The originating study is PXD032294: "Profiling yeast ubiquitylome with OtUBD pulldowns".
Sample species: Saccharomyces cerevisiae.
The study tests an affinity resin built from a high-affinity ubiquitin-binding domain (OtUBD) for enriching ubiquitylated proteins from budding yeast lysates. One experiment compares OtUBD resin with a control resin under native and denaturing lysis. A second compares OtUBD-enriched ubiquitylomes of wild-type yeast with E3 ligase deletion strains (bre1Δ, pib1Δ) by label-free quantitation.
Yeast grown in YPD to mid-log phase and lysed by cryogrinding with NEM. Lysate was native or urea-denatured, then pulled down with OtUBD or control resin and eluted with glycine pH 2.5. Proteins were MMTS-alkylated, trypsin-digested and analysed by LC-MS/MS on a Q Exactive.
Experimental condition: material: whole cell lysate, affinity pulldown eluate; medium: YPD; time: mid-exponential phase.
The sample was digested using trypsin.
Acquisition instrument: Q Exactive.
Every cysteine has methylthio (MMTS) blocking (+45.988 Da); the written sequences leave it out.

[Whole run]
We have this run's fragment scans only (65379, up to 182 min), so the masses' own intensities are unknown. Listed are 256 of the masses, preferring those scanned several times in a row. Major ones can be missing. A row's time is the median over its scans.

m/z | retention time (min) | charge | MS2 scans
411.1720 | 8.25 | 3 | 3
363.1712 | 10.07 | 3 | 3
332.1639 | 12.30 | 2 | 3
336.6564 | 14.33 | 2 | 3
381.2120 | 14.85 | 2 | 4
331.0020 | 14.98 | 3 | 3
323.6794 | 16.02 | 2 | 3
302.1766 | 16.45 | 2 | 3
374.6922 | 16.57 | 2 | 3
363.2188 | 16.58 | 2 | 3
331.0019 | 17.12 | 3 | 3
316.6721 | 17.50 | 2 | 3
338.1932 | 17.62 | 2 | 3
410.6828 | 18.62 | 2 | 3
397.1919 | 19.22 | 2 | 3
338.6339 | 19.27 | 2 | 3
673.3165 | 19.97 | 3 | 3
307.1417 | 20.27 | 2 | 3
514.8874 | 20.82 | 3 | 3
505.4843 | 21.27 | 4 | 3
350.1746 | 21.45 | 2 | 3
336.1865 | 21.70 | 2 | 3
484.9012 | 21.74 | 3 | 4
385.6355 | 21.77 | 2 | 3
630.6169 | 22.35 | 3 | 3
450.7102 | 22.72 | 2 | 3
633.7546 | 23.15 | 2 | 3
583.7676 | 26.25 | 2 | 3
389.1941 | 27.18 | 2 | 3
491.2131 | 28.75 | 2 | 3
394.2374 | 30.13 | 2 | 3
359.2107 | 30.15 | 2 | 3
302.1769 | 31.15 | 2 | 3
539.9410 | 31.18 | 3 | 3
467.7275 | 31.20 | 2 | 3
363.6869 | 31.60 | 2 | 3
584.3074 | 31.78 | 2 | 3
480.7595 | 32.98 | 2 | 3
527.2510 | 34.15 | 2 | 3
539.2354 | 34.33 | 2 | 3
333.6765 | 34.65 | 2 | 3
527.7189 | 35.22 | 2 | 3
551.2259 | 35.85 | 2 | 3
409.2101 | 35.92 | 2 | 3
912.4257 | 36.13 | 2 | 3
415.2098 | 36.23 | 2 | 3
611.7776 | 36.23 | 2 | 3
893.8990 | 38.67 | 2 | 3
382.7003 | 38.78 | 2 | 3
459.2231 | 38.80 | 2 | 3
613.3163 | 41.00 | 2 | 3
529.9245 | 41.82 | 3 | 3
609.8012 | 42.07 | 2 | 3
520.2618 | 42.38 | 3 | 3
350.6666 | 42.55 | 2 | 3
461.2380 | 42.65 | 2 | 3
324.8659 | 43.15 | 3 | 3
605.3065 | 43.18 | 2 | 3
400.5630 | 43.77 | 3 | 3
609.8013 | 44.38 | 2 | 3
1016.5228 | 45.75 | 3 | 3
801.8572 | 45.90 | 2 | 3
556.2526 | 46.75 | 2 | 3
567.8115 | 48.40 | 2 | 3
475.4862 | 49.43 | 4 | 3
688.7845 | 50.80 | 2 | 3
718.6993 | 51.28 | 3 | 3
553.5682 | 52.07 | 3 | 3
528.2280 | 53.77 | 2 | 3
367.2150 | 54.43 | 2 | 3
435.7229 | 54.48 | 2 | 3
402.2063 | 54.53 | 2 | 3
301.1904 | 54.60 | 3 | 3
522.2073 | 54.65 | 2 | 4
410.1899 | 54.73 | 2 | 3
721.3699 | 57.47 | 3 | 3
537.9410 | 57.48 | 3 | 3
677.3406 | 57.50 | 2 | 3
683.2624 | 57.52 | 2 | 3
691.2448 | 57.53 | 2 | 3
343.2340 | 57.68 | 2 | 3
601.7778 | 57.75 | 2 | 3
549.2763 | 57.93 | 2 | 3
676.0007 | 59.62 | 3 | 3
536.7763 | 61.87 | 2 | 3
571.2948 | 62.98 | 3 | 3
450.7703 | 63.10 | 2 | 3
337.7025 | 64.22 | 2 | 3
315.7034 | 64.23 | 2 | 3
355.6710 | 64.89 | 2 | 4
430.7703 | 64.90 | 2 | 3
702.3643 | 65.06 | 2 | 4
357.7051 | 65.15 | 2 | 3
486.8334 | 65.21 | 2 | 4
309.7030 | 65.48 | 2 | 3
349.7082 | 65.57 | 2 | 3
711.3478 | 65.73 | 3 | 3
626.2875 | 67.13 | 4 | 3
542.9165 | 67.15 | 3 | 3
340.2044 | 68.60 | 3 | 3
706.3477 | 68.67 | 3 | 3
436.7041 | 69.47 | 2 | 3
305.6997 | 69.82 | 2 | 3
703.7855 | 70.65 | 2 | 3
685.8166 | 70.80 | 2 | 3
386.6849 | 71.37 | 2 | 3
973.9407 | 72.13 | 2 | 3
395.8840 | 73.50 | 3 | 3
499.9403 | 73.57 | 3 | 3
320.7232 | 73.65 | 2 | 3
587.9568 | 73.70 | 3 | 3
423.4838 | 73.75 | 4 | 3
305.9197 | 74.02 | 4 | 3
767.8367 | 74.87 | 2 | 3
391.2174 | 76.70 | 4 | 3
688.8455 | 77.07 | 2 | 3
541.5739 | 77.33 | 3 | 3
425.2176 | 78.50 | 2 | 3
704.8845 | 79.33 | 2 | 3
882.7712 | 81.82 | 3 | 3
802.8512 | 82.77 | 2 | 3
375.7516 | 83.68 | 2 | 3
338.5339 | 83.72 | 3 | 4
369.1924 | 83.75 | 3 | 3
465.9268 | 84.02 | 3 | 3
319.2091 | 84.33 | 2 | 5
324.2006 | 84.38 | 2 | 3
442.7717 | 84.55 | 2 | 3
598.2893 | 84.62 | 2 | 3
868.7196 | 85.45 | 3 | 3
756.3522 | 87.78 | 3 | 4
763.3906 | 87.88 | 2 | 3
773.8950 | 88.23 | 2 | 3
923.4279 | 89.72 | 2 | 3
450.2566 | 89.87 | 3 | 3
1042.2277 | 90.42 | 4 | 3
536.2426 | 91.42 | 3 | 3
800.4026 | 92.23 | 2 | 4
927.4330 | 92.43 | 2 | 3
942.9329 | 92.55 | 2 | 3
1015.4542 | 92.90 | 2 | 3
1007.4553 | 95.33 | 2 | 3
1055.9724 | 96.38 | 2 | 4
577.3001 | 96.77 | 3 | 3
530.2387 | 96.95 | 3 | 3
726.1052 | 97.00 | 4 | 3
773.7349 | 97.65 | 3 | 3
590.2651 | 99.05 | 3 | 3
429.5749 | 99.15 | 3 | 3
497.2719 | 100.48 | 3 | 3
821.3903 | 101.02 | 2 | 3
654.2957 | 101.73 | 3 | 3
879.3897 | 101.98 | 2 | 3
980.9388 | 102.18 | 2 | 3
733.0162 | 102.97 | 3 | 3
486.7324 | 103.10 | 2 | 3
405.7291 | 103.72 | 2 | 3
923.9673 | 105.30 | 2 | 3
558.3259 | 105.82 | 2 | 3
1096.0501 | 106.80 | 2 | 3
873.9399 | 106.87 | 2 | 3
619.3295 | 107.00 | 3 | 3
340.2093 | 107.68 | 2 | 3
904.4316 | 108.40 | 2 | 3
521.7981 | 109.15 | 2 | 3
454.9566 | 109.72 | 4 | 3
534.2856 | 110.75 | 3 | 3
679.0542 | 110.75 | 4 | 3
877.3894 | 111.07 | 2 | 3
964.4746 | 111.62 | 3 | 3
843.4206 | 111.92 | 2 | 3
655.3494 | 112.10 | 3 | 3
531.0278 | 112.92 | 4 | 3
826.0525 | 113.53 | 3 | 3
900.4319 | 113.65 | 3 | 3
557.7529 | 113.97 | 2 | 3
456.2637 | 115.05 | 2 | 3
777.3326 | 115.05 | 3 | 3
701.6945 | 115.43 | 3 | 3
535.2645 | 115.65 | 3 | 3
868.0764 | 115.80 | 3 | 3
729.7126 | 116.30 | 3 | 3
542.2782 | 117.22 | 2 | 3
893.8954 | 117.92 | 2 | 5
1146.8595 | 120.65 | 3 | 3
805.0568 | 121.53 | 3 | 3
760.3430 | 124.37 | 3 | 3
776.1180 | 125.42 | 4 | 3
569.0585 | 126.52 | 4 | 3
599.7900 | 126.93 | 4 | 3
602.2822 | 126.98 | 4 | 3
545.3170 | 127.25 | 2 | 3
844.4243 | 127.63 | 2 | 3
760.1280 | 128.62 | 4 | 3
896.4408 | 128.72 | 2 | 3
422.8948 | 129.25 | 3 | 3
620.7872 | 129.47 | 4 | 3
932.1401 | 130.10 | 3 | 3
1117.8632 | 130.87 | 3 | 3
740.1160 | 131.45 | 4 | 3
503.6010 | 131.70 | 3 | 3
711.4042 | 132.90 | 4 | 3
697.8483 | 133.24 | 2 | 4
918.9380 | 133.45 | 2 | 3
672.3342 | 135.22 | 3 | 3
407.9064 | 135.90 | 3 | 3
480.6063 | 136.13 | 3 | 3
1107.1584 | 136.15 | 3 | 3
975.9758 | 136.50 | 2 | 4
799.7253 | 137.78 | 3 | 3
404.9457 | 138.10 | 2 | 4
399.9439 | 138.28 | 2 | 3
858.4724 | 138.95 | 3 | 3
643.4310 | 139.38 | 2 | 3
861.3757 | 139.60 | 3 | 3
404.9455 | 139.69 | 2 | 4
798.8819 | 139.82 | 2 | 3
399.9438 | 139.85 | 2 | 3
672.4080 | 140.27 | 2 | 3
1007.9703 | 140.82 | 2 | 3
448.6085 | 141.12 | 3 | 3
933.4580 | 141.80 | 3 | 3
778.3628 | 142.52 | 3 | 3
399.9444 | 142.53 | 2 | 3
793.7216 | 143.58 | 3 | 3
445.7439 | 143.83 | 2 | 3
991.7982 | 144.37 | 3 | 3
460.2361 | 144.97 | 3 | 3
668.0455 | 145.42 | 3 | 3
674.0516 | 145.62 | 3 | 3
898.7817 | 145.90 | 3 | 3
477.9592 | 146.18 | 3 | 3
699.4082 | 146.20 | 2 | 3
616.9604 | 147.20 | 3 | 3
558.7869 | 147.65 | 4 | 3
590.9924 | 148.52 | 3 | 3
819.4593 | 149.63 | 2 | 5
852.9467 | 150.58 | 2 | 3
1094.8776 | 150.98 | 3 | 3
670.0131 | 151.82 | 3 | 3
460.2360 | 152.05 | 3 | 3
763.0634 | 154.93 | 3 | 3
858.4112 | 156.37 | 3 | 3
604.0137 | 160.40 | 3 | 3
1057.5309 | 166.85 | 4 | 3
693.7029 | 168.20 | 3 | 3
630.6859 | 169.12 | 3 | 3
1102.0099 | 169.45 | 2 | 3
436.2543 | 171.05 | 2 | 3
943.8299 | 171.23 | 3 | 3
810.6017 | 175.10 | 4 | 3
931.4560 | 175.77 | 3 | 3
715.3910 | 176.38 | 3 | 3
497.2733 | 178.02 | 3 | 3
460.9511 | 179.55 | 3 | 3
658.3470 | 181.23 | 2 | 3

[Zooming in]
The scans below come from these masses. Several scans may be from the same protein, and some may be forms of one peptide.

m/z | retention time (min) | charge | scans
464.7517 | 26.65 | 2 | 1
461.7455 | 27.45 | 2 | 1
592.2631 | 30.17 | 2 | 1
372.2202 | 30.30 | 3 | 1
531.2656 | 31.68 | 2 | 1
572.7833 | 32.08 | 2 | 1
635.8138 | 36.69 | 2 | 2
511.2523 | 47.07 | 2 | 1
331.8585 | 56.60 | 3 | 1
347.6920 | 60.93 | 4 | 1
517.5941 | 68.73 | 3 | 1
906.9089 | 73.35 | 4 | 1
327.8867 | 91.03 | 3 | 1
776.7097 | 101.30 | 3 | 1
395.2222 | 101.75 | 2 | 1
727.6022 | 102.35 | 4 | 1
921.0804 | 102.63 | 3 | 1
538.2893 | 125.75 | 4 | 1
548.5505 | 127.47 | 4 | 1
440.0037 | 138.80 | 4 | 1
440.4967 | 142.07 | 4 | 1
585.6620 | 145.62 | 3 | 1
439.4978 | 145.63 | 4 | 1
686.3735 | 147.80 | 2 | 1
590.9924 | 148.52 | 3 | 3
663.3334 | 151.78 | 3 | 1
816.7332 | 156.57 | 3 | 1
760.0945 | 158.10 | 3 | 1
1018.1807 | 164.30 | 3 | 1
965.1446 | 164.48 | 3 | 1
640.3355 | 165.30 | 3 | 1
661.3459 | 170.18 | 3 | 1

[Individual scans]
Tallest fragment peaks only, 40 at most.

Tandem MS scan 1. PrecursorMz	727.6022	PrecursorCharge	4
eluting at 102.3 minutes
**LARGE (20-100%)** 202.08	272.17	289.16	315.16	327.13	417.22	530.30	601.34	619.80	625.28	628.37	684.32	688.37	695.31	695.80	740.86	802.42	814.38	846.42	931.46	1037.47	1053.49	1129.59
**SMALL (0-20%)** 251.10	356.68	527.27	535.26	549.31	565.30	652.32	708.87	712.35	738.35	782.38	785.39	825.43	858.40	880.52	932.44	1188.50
Best hit: KNFHNAIDEFSTKEDSLENSALQNR (99%)
Source protein: Phospholipid-transporting ATPase DNF2 (DNF2, Q12675)
Fragment annotation:
289.16 → y2+
417.22 → y3+
530.30 → y4+
601.34 → y5+
688.37 → y6+
802.42 → y7+
931.46 → y8+
846.42 → y15++
527.27 → b4+
712.35 → b6+
356.68 → b6++
825.43 → b7+
535.26 → b9++
1053.49 → b18++
785.39 → y7-NH3+
202.08 → internal NS

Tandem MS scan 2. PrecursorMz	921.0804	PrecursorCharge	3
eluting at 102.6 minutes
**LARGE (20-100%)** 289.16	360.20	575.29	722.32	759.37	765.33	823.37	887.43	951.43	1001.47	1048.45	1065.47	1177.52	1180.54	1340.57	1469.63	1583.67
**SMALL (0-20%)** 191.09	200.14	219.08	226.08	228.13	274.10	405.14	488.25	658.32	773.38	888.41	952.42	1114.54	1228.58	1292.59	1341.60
Best hit: MSADFGRPSLDYENLNQTM(+15.99)SQANR (99%)
Source protein: Phospholipid-transporting ATPase DNF2 (DNF2, Q12675)
Fragment annotation:
289.16 → y2+
360.20 → y3+
488.25 → y4+
575.29 → y5+
722.32 → y6+
823.37 → y7+
951.43 → y8+
1065.47 → y9+
1292.59 → y11+
219.08 → b2+
405.14 → b4+
765.33 → b7+
1177.52 → b11+
1340.57 → b12+
1469.63 → b13+
1583.67 → b14+
759.37 → y7-CH4SO+
887.43 → y8-CH4SO+
1001.47 → y9-CH4SO+
1048.45 → y9-NH3+
191.09 → a2+
200.14 → internal NL-CO
228.13 → internal NL
274.10 → internal SAD

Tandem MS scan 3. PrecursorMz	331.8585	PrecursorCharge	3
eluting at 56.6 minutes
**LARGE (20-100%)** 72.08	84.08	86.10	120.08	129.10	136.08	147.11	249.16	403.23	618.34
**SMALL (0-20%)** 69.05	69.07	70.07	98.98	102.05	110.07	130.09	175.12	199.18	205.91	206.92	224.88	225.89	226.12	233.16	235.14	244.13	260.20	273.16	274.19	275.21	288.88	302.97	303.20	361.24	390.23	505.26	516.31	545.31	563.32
Best hit: VYILDDKK (99%)
Source protein: Actin cytoskeleton-regulatory complex protein SLA1 (SLA1, P32790)
Fragment annotation:
147.11 → y1+
275.21 → y2+
390.23 → y3+
505.26 → y4+
618.34 → y5+
129.10 → y1-H2O+
130.09 → y1-NH3+
244.13 → y4-H2O++
235.14 → a2+
72.08 → imm. V
84.08 → imm. K-NH3
86.10 → imm. L/I
136.08 → imm. Y

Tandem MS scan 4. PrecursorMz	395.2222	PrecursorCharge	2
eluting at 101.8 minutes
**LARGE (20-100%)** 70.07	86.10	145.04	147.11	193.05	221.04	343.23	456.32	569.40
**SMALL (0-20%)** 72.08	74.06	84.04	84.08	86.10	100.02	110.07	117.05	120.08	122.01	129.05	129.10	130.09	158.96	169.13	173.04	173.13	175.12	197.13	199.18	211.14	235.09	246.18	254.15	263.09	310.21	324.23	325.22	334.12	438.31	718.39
Best hit: ACLLPVK (99%)
Source protein: GMP synthase [glutamine-hydrolyzing] (GUA1, P38625)
Fragment annotation:
147.11 → y1+
246.18 → y2+
343.23 → y3+
456.32 → y4+
569.40 → y5+
718.39 → y6+
221.04 → b2+
334.12 → b3+
129.10 → y1-H2O+
130.09 → y1-NH3+
325.22 → y3-H2O+
438.31 → y4-H2O+
193.05 → a2+
169.13 → internal PV-CO
197.13 → internal PV
211.14 → internal LP
235.09 → internal CL-CO
263.09 → internal CL
310.21 → internal LPV
324.23 → internal LLP
70.07 → imm. P
72.08 → imm. V
84.08 → imm. K-NH3
86.10 → imm. L/I

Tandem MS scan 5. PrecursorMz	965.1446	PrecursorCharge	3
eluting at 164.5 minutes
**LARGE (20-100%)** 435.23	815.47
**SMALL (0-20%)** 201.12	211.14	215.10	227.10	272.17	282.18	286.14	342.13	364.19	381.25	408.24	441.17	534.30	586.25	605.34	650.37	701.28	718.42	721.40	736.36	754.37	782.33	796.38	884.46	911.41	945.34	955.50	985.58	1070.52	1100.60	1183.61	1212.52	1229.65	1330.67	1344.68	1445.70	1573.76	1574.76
Best hit: TVYYNLPLPEDMLDEDGLPLAVYPR (99%)
Source protein: Phospholipid-transporting ATPase DNF2 (DNF2, Q12675)
Fragment annotation:
272.17 → y2+
435.23 → y3+
534.30 → y4+
605.34 → y5+
718.42 → y6+
815.47 → y7+
408.24 → y7++
985.58 → y9+
1100.60 → y10+
1229.65 → y11+
1344.68 → y12+
1070.52 → y19++
201.12 → b2+
364.19 → b3+
754.37 → b6+
736.36 → b6-H2O+
211.14 → internal LP
227.10 → internal PE
282.18 → internal PLA
286.14 → internal DGL
342.13 → internal PED
381.25 → internal GLPL
441.17 → internal YYN
586.25 → internal PEDML
701.28 → internal PEDMLD

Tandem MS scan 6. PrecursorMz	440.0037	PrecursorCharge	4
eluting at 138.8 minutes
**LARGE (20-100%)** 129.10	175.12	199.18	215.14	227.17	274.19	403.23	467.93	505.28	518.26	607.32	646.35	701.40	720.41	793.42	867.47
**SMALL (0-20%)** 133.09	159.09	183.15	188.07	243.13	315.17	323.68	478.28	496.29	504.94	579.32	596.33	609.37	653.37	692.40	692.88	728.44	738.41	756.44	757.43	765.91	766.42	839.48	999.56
Best hit: LIEPLRELFKDEVR (99%)
Source protein: GMP synthase [glutamine-hydrolyzing] (GUA1, P38625)
Fragment annotation:
175.12 → y1+
274.19 → y2+
403.23 → y3+
518.26 → y4+
646.35 → y5+
323.68 → y5++
793.42 → y6+
596.33 → y9++
701.40 → y11++
467.93 → y11+++
765.91 → y12++
227.17 → b2+
315.17 → y5-NH3++
692.88 → y11-NH3++
199.18 → a2+
215.14 → internal IE-CO
243.13 → internal IE
496.29 → internal EPLR
609.37 → internal PLREL
756.44 → internal PLRELF
766.42 → y12++ iso1

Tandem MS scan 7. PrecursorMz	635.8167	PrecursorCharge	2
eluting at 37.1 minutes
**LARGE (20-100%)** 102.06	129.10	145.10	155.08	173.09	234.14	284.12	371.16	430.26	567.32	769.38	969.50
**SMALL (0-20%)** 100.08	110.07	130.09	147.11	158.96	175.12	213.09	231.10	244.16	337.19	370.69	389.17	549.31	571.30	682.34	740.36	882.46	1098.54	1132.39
Best hit: ATESISDHPVSK (99%)
Source protein: Copper-transporting ATPase (CCC2, P38995)
Fragment annotation:
147.11 → y1+
234.14 → y2+
430.26 → y4+
567.32 → y5+
682.34 → y6+
769.38 → y7+
882.46 → y8+
969.50 → y9+
1098.54 → y10+
173.09 → b2+
389.17 → b4+
129.10 → y1-H2O+
130.09 → y1-NH3+
549.31 → y5-H2O+
155.08 → b2-H2O+
284.12 → b3-H2O+
371.16 → b4-H2O+
145.10 → a2+
213.09 → internal TE-H2O
231.10 → internal TE
102.06 → imm. E
110.07 → imm. H

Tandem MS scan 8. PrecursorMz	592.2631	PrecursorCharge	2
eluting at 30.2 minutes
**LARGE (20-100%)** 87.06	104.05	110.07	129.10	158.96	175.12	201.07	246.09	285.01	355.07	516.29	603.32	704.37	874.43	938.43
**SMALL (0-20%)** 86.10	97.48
Best hit: MNSM(+15.99)TSGANVR (99%)
Source protein: Meiotic sister-chromatid recombination protein 3 (MSC3, Q05812)
Fragment annotation:
175.12 → y1+
516.29 → y5+
603.32 → y6+
704.37 → y7+
938.43 → y9+
246.09 → b2+
874.43 → y9-CH4SO+
87.06 → imm. N
104.05 → imm. M

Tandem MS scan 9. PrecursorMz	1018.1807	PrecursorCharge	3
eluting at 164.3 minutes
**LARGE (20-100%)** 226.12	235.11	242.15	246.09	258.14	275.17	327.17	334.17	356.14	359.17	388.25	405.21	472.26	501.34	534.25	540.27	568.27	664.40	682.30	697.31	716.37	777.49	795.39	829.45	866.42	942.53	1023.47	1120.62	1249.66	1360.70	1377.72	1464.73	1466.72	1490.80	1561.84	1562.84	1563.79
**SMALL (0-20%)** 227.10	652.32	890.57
Best hit: AVYAYEPQTPEELAIQEDDLLYLLQK (99%)
Source protein: Actin cytoskeleton-regulatory complex protein SLA1 (SLA1, P32790)
Fragment annotation:
275.17 → y2+
388.25 → y3+
501.34 → y4+
664.40 → y5+
777.49 → y6+
890.57 → y7+
1120.62 → y9+
1249.66 → y10+
1377.72 → y11+
1490.80 → y12+
1561.84 → y13+
334.17 → b3+
405.21 → b4+
568.27 → b5+
697.31 → b6+
1023.47 → b9+
258.14 → y2-NH3+
1360.70 → y11-NH3+
829.45 → y14-NH3++
226.12 → internal PQ
227.10 → internal EP
235.11 → internal YA
242.15 → internal IQ
327.17 → internal PQT
356.14 → internal PEE
540.27 → internal PEELA
682.30 → internal PQTPEE
1562.84 → y13+ iso1

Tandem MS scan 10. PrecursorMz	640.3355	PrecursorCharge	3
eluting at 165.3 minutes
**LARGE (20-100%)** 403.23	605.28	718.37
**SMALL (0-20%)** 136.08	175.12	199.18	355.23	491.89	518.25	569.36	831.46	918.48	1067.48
Best hit: LIQLTPSVCSIISDVER (99%)
Source protein: Copper-transporting ATPase (CCC2, P38995)
Fragment annotation:
175.12 → y1+
403.23 → y3+
518.25 → y4+
605.28 → y5+
718.37 → y6+
831.46 → y7+
918.48 → y8+
1067.48 → y9+
355.23 → b3+
569.36 → b5+
199.18 → a2+

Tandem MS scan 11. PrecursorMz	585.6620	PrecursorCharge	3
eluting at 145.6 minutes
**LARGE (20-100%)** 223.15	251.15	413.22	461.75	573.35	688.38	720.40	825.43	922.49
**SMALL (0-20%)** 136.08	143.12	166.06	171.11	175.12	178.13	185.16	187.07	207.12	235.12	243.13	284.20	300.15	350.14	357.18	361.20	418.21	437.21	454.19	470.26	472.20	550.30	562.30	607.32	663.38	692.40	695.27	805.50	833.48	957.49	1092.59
Best hit: HLGELLGIPHDLVWR (99%)
Source protein: GMP synthase [glutamine-hydrolyzing] (GUA1, P38625)
Fragment annotation:
175.12 → y1+
361.20 → y2+
573.35 → y4+
688.38 → y5+
825.43 → y6+
413.22 → y6++
922.49 → y7+
461.75 → y7++
1092.59 → y9+
251.15 → b2+
437.21 → b4+
550.30 → b5+
663.38 → b6+
720.40 → b7+
833.48 → b8+
223.15 → a2+
692.40 → a7+
805.50 → a8+
143.12 → internal LG-CO
171.11 → internal LG
187.07 → internal GE
207.12 → internal PH-CO
235.12 → internal PH
243.13 → internal EL
284.20 → internal LLG
300.15 → internal LGE
350.14 → internal PHD
562.30 → internal PHDLV

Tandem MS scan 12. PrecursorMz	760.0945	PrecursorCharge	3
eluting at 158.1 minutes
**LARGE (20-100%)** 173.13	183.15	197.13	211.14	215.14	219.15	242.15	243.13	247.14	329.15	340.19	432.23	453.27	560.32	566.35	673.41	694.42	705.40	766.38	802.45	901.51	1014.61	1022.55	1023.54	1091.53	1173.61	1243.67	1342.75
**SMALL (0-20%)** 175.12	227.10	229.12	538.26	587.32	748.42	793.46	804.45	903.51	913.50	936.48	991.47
Best hit: EIPIELLQVNDIVEIKPGMK (98%)
Source protein: Copper-transporting ATPase (CCC2, P38995)
Fragment annotation:
432.23 → y4+
560.32 → y5+
673.41 → y6+
802.45 → y7+
901.51 → y8+
1014.61 → y9+
1243.67 → y11+
1342.75 → y12+
913.50 → y16++
243.13 → b2+
340.19 → b3+
453.27 → b4+
215.14 → a2+
183.15 → internal IP-CO
211.14 → internal IP
229.12 → internal DI
242.15 → internal LQ
329.15 → internal VND
566.35 → internal PIELL
694.42 → internal PIELLQ

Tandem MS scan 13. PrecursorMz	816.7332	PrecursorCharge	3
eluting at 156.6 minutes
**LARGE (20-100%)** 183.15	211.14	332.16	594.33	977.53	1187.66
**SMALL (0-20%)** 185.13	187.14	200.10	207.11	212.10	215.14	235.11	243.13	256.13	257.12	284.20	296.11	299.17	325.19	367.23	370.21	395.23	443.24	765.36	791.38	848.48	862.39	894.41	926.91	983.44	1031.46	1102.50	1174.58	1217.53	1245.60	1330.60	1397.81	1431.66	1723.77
Best hit: LAQGLIEYETLDAHEIEQVCK (99%)
Source protein: Mitochondrial inner membrane i-AAA protease supercomplex subunit YME1 (YME1, P32795)
Fragment annotation:
296.11 → y2+
765.36 → y6+
894.41 → y7+
1031.46 → y8+
1102.50 → y9+
1217.53 → y10+
1330.60 → y11+
1431.66 → y12+
1723.77 → y14+
862.39 → y14++
926.91 → y15++
983.44 → y16++
185.13 → b2+
370.21 → b4+
257.12 → internal AQG
284.20 → internal GLI
299.17 → internal QGL

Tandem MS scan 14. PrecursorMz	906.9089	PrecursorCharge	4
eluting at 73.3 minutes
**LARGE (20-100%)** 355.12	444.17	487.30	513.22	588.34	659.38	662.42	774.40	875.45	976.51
Best hit: EDQAPDEDEEGPPPAM(+15.99)PARPTATTETTDATAAAVR (60%); else anything else (40%)
Source protein: Actin cytoskeleton-regulatory complex protein SLA1 (SLA1, P32790), if the peptide is right
Fragment annotation:
487.30 → y5+
588.34 → y6+
659.38 → y7+
774.40 → y8+
875.45 → y9+
976.51 → y10+
444.17 → b4+
355.12 → b3-H2O+

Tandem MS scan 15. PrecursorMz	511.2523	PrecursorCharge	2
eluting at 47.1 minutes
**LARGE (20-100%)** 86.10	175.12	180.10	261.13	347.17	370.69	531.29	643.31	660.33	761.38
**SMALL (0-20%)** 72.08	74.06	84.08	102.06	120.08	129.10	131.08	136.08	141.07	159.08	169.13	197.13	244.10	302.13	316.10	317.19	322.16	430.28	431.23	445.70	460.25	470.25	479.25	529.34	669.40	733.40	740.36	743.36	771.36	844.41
Best hit: LM(+15.99)TEAIGDR (99%)
Source protein: GMP synthase [glutamine-hydrolyzing] (GUA1, P38625)
Fragment annotation:
175.12 → y1+
347.17 → y3+
460.25 → y4+
531.29 → y5+
660.33 → y6+
761.38 → y7+
261.13 → b2+
743.36 → y7-H2O+
844.41 → y8-CH4SO+
445.70 → y8-H2O++
197.13 → b2-CH4SO+
479.25 → parent-CH4SO++
302.13 → internal TEA
74.06 → imm. T
86.10 → imm. L/I
102.06 → imm. E

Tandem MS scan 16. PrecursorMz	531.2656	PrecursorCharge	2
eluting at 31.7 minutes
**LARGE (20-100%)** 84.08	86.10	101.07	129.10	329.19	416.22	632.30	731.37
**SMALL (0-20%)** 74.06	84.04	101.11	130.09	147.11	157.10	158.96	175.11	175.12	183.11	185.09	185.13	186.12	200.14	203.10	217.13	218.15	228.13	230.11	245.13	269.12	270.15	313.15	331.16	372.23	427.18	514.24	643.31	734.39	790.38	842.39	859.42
Best hit: TTQVTDPSGR (99%)
Source protein: Meiotic sister-chromatid recombination protein 3 (MSC3, Q05812)
Fragment annotation:
175.12 → y1+
416.22 → y4+
632.30 → y6+
731.37 → y7+
859.42 → y8+
203.10 → b2+
331.16 → b3+
842.39 → y8-NH3+
185.09 → b2-H2O+
313.15 → b3-H2O+
74.06 → a1+
175.11 → a2+
200.14 → internal QV-CO
228.13 → internal QV
230.11 → internal TQ
84.04 → imm. Q-NH3
101.07 → imm. Q

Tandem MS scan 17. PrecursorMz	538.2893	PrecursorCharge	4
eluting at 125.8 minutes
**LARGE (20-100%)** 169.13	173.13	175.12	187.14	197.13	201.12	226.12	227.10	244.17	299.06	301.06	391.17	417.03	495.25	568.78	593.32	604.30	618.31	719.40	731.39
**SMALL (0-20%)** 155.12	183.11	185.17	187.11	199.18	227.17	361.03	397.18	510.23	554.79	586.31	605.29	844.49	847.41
Best hit: REHGLPQGNFAVIIDGDALK (90%)
Source protein: Phospholipid-transporting ATPase DNF2 (DNF2, Q12675)
Fragment annotation:
618.31 → y6+
731.39 → y7+
844.49 → y8+
593.32 → b5+
495.25 → b9++
568.78 → b10++
604.30 → b11++

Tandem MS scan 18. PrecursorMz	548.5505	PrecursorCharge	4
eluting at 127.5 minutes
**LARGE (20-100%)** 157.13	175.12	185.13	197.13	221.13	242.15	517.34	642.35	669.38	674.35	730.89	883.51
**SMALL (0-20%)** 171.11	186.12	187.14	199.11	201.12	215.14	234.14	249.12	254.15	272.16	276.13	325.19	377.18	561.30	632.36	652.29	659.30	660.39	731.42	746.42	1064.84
Best hit: ALGITFQLPEM(+15.99)DKVDITKR (99%)
Source protein: Mitochondrial inner membrane i-AAA protease supercomplex subunit YME1 (YME1, P32795)
Fragment annotation:
175.12 → y1+
517.34 → y4+
632.36 → y5+
561.30 → y9++
674.35 → y11++
185.13 → b2+
242.15 → b3+
642.35 → y11-CH4SO++
157.13 → a2+
171.11 → internal LG
187.14 → internal IT-CO
197.13 → internal IT-H2O
215.14 → internal IT
221.13 → internal TF-CO
249.12 → internal TF
254.15 → internal GIT-H2O
272.16 → internal GIT
276.13 → internal FQ
377.18 → internal TFQ

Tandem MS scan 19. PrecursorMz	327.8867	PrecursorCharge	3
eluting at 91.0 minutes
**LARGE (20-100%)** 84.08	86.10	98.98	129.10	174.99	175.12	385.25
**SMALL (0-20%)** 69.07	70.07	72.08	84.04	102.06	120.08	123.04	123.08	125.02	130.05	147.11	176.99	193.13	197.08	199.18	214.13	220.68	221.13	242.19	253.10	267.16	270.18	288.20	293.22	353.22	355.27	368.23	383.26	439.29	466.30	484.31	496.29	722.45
Best hit: LKLIEPLR (98%)
Source protein: GMP synthase [glutamine-hydrolyzing] (GUA1, P38625)
Fragment annotation:
175.12 → y1+
288.20 → y2+
385.25 → y3+
193.13 → y3++
242.19 → b2+
355.27 → b3+
368.23 → y3-NH3+
496.29 → y4-H2O+
722.45 → y6-H2O+
484.31 → internal KLIE
70.07 → imm. P
84.04 → imm. E-H2O
84.08 → imm. K-NH3
86.10 → imm. L/I
102.06 → imm. E

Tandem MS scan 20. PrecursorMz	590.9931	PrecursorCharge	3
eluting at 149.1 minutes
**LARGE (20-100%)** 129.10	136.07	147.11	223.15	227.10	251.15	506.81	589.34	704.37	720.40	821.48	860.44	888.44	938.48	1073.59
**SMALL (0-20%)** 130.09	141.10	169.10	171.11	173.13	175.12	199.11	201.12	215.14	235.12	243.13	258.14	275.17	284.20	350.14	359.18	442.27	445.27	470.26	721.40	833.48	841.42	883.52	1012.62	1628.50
Compared with scan 11, the neutral mass is about 15.99 Da heavier. The peaks in common include scan 11's b2+, b7+, b8+ and y1+. Moved by the same mass: scan 11's y4+ to 589.34, y5+ to 704.37, y6+ to 841.42, y7+ to 938.48.
Best hit: HLGELLGIPHDLVW(+15.99)R (70%); else anything else (30%)
Source protein: GMP synthase [glutamine-hydrolyzing] (GUA1, P38625), if the peptide is right
Fragment annotation:
175.12 → y1+
589.34 → y4+
704.37 → y5+
841.42 → y6+
938.48 → y7+
251.15 → b2+
720.40 → b7+
833.48 → b8+
223.15 → a2+
284.20 → internal LLG

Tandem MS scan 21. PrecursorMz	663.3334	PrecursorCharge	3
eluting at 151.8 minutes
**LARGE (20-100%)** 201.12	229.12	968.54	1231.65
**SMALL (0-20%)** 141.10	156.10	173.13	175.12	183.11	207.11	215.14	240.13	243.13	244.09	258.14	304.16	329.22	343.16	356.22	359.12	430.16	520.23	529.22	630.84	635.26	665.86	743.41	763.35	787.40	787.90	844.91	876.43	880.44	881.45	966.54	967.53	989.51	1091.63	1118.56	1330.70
Best hit: DIADNEVIELLKDSEER (99%)
Source protein: Mitochondrial inner membrane i-AAA protease supercomplex subunit YME1 (YME1, P32795)
Fragment annotation:
175.12 → y1+
304.16 → y2+
520.23 → y4+
635.26 → y5+
763.35 → y6+
876.43 → y7+
989.51 → y8+
1118.56 → y9+
1231.65 → y10+
1330.70 → y11+
665.86 → y11++
787.40 → y13++
844.91 → y14++
880.44 → y15++
229.12 → b2+
529.22 → b5+
201.12 → a2+
215.14 → internal IE-CO
243.13 → internal IE
244.09 → internal NE
343.16 → internal NEV
356.22 → internal IEL
359.12 → internal DNE
430.16 → internal ADNE

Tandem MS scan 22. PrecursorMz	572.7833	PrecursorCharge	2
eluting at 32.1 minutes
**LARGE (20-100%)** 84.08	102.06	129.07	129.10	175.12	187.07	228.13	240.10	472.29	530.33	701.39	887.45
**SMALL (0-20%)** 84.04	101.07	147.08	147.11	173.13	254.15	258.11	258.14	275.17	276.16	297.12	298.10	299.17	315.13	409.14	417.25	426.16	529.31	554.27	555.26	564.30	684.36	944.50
Best hit: EQGEQTPVTR (99%)
Source protein: Meiotic sister-chromatid recombination protein 3 (MSC3, Q05812)
Fragment annotation:
175.12 → y1+
276.16 → y2+
472.29 → y4+
701.39 → y6+
887.45 → y8+
258.11 → b2+
315.13 → b3+
684.36 → y6-NH3+
240.10 → b2-H2O+
297.12 → b3-H2O+
298.10 → b3-NH3+
426.16 → b4-H2O+
102.06 → a1+
187.07 → internal GE
84.04 → imm. E-H2O
101.07 → imm. Q

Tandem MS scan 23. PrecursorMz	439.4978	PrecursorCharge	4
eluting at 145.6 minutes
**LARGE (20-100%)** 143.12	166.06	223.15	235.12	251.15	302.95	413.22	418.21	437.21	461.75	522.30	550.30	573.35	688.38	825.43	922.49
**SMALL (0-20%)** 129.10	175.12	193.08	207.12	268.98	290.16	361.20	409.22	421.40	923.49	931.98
The same neutral mass as scan 11, at another charge and at about the same time. The peaks in common include that scan's y1+, y2+, y4+, y5+, y6+, y6++, y7+ and y7++.
Best hit: HLGELLGIPHDLVWR (99%)
Source protein: GMP synthase [glutamine-hydrolyzing] (GUA1, P38625)
Fragment annotation:
175.12 → y1+
361.20 → y2+
573.35 → y4+
688.38 → y5+
825.43 → y6+
413.22 → y6++
922.49 → y7+
461.75 → y7++
251.15 → b2+
437.21 → b4+
550.30 → b5+
290.16 → b3-H2O+
223.15 → a2+
409.22 → a4+
522.30 → a5+
207.12 → internal PH-CO
235.12 → internal PH

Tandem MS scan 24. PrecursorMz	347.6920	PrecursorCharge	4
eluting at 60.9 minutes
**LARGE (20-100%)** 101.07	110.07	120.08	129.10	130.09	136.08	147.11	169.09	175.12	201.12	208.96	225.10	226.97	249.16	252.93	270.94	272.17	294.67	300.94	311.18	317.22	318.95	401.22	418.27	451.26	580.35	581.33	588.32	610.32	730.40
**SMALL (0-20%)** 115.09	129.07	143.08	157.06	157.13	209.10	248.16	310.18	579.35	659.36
Best hit: SHSLVSHAPSIPR (90%)
Source protein: Meiotic sister-chromatid recombination protein 3 (MSC3, Q05812)
Fragment annotation:
175.12 → y1+
272.17 → y2+
225.10 → b2+
110.07 → imm. H

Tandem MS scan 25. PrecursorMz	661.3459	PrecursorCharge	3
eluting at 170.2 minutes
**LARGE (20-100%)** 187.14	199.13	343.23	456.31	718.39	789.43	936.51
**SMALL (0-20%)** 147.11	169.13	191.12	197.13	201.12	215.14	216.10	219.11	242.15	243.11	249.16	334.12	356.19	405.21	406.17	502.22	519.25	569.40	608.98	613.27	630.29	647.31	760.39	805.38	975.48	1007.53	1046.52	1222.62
Relative to scan 4, this peptide measures about 1192.59 Da heavier. The peaks in common include scan 4's y1+, y3+, y4+, y5+ and y6+.
Best hit: AGLYNQISQAFACLLPVK (99%)
Source protein: GMP synthase [glutamine-hydrolyzing] (GUA1, P38625)
Fragment annotation:
147.11 → y1+
343.23 → y3+
456.31 → y4+
569.40 → y5+
718.39 → y6+
789.43 → y7+
1007.53 → y9+
1222.62 → y11+
242.15 → b3+
405.21 → b4+
519.25 → b5+
647.31 → b6+
760.39 → b7+
975.48 → b9+
1046.52 → b10+
502.22 → b5-NH3+
630.29 → b6-NH3+
169.13 → internal PV-CO
191.12 → internal AF-CO
197.13 → internal PV
201.12 → internal IS
216.10 → internal SQ
219.11 → internal AF
243.11 → internal NQ
334.12 → internal ACL
356.19 → internal NQI
406.17 → internal YNQ

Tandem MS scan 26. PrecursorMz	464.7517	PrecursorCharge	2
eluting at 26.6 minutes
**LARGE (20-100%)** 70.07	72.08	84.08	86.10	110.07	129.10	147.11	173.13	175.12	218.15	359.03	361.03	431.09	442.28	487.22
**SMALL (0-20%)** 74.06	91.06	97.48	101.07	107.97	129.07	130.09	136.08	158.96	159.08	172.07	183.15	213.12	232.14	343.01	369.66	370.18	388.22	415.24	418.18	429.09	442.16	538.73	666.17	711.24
Best hit: GASRDPGLR (85%); else anything else (15%)
Source protein: Actin cytoskeleton-regulatory complex protein SLA1 (SLA1, P32790)
Fragment annotation:
175.12 → y1+
442.28 → y4+
129.07 → b2+
487.22 → b5+
101.07 → a2+
70.07 → imm. P
86.10 → imm. L/I

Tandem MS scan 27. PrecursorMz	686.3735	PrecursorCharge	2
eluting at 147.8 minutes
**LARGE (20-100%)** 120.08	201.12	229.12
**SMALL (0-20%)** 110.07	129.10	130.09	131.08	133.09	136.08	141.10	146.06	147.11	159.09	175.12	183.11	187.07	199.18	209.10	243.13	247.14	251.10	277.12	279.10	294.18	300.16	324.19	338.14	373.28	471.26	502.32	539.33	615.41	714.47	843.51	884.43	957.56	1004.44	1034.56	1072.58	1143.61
Compared with scan 21, the neutral mass is about 616.25 Da lighter. Recurring here: scan 21's b2+. Shifted by that mass: scan 21's y9+ to 502.32 (y4+ here), y10+ to 615.41 (y5+ here), y11+ to 714.47 (y6+ here).
Best hit: DIADNEVIELLK (99%)
Source protein: Mitochondrial inner membrane i-AAA protease supercomplex subunit YME1 (YME1, P32795)
Fragment annotation:
147.11 → y1+
373.28 → y3+
502.32 → y4+
615.41 → y5+
714.47 → y6+
843.51 → y7+
957.56 → y8+
1072.58 → y9+
1143.61 → y10+
229.12 → b2+
300.16 → b3+
129.10 → y1-H2O+
130.09 → y1-NH3+
201.12 → a2+
187.07 → internal AD
243.13 → internal IE

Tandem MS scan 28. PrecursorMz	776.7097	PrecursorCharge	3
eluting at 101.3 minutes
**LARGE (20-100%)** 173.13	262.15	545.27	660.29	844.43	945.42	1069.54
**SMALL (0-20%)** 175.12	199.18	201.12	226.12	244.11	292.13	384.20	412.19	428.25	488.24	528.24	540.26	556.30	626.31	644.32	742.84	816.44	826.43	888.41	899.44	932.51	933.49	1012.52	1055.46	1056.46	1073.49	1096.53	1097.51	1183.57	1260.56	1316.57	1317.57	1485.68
Best hit: unidentified

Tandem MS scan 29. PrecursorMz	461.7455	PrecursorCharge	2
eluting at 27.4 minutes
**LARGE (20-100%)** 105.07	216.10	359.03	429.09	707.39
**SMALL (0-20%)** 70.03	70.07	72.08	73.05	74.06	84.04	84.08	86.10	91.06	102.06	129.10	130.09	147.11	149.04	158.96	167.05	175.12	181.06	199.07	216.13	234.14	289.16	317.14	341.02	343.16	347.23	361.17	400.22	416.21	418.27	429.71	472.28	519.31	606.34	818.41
Best hit: SQTSTALSK (99%)
Source protein: Copper-transporting ATPase (CCC2, P38995)
Fragment annotation:
147.11 → y1+
234.14 → y2+
347.23 → y3+
418.27 → y4+
519.31 → y5+
606.34 → y6+
707.39 → y7+
216.10 → b2+
317.14 → b3+
129.10 → y1-H2O+
130.09 → y1-NH3+
216.13 → y2-H2O+
199.07 → b2-NH3+
361.17 → internal TSTA
74.06 → imm. T
84.04 → imm. Q-NH3
84.08 → imm. K-NH3
86.10 → imm. L/I

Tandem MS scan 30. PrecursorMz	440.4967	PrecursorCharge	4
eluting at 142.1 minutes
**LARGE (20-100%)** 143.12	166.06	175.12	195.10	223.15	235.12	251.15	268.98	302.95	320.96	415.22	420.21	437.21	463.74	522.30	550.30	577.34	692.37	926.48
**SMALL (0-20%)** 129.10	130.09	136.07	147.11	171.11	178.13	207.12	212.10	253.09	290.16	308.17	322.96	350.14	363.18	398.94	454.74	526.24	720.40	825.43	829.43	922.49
Against scan 11, the neutral mass is about 3.99 Da heavier. Recurring here: scan 11's b2+, b4+, b5+, b7+ and y1+. Shifted by that mass, divided by the ion's charge: that scan's y4+ to 577.34, y5+ to 692.37, y6+ to 829.43, y6++ to 415.22, y7+ to 926.48.
Best hit: HLGELLGIPHDLVW(+3.99)R (85%); else anything else (15%)
Source protein: GMP synthase [glutamine-hydrolyzing] (GUA1, P38625)
Fragment annotation:
175.12 → y1+
577.34 → y4+
692.37 → y5+
829.43 → y6+
415.22 → y6++
926.48 → y7+
463.74 → y7++
251.15 → b2+
308.17 → b3+
437.21 → b4+
550.30 → b5+
720.40 → b7+
454.74 → y7-H2O++
290.16 → b3-H2O+
223.15 → a2+
522.30 → a5+
143.12 → internal LG-CO
171.11 → internal LG
207.12 → internal PH-CO
235.12 → internal PH
253.09 → internal HD
350.14 → internal PHD

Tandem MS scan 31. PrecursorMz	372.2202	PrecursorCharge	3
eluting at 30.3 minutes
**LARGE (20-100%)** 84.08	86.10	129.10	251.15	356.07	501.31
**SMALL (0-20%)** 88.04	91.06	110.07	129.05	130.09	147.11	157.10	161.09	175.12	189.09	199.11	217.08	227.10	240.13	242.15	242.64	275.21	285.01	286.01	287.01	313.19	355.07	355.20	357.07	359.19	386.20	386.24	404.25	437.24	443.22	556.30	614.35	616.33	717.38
Best hit: LKGVTDPEKK (99%)
Source protein: GMP synthase [glutamine-hydrolyzing] (GUA1, P38625)
Fragment annotation:
147.11 → y1+
275.21 → y2+
404.25 → y3+
501.31 → y4+
251.15 → y4++
616.33 → y5+
717.38 → y6+
359.19 → y6++
437.24 → y8++
614.35 → b6+
129.10 → y1-H2O+
130.09 → y1-NH3+
242.15 → y4-H2O++
242.64 → y4-NH3++
355.20 → internal PEK
84.08 → imm. K-NH3
86.10 → imm. L/I
88.04 → imm. D

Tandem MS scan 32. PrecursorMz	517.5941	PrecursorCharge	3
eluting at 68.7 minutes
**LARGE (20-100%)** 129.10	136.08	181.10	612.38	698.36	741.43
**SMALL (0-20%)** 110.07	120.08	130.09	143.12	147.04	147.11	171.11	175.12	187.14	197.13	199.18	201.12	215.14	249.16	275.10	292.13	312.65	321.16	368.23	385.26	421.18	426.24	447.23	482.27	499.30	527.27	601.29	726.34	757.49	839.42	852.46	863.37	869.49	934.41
Best hit: KNFHNAIDEFSTK (90%)
Source protein: Phospholipid-transporting ATPase DNF2 (DNF2, Q12675)
Fragment annotation:
147.11 → y1+
482.27 → y4+
726.34 → y6+
839.42 → y7+
527.27 → b4+
321.16 → b5++
129.10 → y1-H2O+
130.09 → y1-NH3+
312.65 → b5-NH3++
110.07 → imm. H
120.08 → imm. F

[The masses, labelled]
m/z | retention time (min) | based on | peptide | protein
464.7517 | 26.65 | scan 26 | GASRDPGLR | SLA1
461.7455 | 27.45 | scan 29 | SQTSTALSK | CCC2
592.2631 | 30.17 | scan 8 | MNSM(+15.99)TSGANVR | MSC3
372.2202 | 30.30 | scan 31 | LKGVTDPEKK | GUA1
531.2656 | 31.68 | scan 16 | TTQVTDPSGR | MSC3
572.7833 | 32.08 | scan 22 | EQGEQTPVTR | MSC3
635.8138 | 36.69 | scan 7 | ATESISDHPVSK | CCC2
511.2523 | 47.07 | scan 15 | LM(+15.99)TEAIGDR | GUA1
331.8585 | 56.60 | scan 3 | VYILDDKK | SLA1
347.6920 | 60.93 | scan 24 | SHSLVSHAPSIPR | MSC3
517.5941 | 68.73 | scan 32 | KNFHNAIDEFSTK | DNF2
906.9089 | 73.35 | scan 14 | EDQAPDEDEEGPPPAM(+15.99)PARPTATTETTDATAAAVR (uncertain) | SLA1, if the peptide is right
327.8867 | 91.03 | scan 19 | LKLIEPLR | GUA1
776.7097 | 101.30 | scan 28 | no label | -
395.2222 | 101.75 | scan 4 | ACLLPVK | GUA1
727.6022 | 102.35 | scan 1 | KNFHNAIDEFSTKEDSLENSALQNR | DNF2
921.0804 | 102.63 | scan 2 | MSADFGRPSLDYENLNQTM(+15.99)SQANR | DNF2
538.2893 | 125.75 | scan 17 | REHGLPQGNFAVIIDGDALK | DNF2
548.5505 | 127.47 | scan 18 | ALGITFQLPEM(+15.99)DKVDITKR | YME1
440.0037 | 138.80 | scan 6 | LIEPLRELFKDEVR | GUA1
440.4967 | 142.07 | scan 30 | HLGELLGIPHDLVW(+3.99)R | GUA1
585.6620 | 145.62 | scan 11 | HLGELLGIPHDLVWR | GUA1
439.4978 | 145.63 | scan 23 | HLGELLGIPHDLVWR | GUA1
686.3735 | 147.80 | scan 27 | DIADNEVIELLK | YME1
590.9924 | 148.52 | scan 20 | HLGELLGIPHDLVW(+15.99)R (uncertain) | GUA1, if the peptide is right
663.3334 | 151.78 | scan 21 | DIADNEVIELLKDSEER | YME1
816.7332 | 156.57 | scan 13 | LAQGLIEYETLDAHEIEQVCK | YME1
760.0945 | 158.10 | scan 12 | EIPIELLQVNDIVEIKPGMK | CCC2
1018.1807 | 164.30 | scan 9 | AVYAYEPQTPEELAIQEDDLLYLLQK | SLA1
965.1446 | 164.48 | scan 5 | TVYYNLPLPEDMLDEDGLPLAVYPR | DNF2
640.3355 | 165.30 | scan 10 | LIQLTPSVCSIISDVER | CCC2
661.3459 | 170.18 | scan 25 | AGLYNQISQAFACLLPVK | GUA1

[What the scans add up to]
- Scans 1, 2, 5, 17 and 32: 5 peptides of Phospholipid-transporting ATPase DNF2 (DNF2, Q12675). These scans cover residues 177-201, 207-231, 395-418 and 1102-1121 of its 1612 residues.
- Scans 3, 9 and 26: 3 peptides of Actin cytoskeleton-regulatory complex protein SLA1 (SLA1, P32790). These scans cover residues 10-35, 338-346 and 380-387 of its 1244 residues. Scan 14 may belong here too.
- Scans 4, 6, 11, 15, 19, 23, 25, 30 and 31: 7 peptides of GMP synthase [glutamine-hydrolyzing] (GUA1, P38625). These scans cover residues 242-250, 294-303, 370-400 and 438-455 of its 525 residues. Scan 20 may belong here too.
- Scans 7, 10, 12 and 29: 4 peptides of Copper-transporting ATPase (CCC2, P38995). These scans cover residues 395-420, 425-444 and 663-674 of its 1004 residues.
- Scans 8, 16, 22 and 24: 4 peptides of Meiotic sister-chromatid recombination protein 3 (MSC3, Q05812). These scans cover residues 55-67, 125-135, 160-169 and 568-577 of its 728 residues.
- Scans 13, 18, 21 and 27: 4 peptides of Mitochondrial inner membrane i-AAA protease supercomplex subunit YME1 (YME1, P32795). These scans cover residues 568-586, 657-673 and 688-708 of its 747 residues.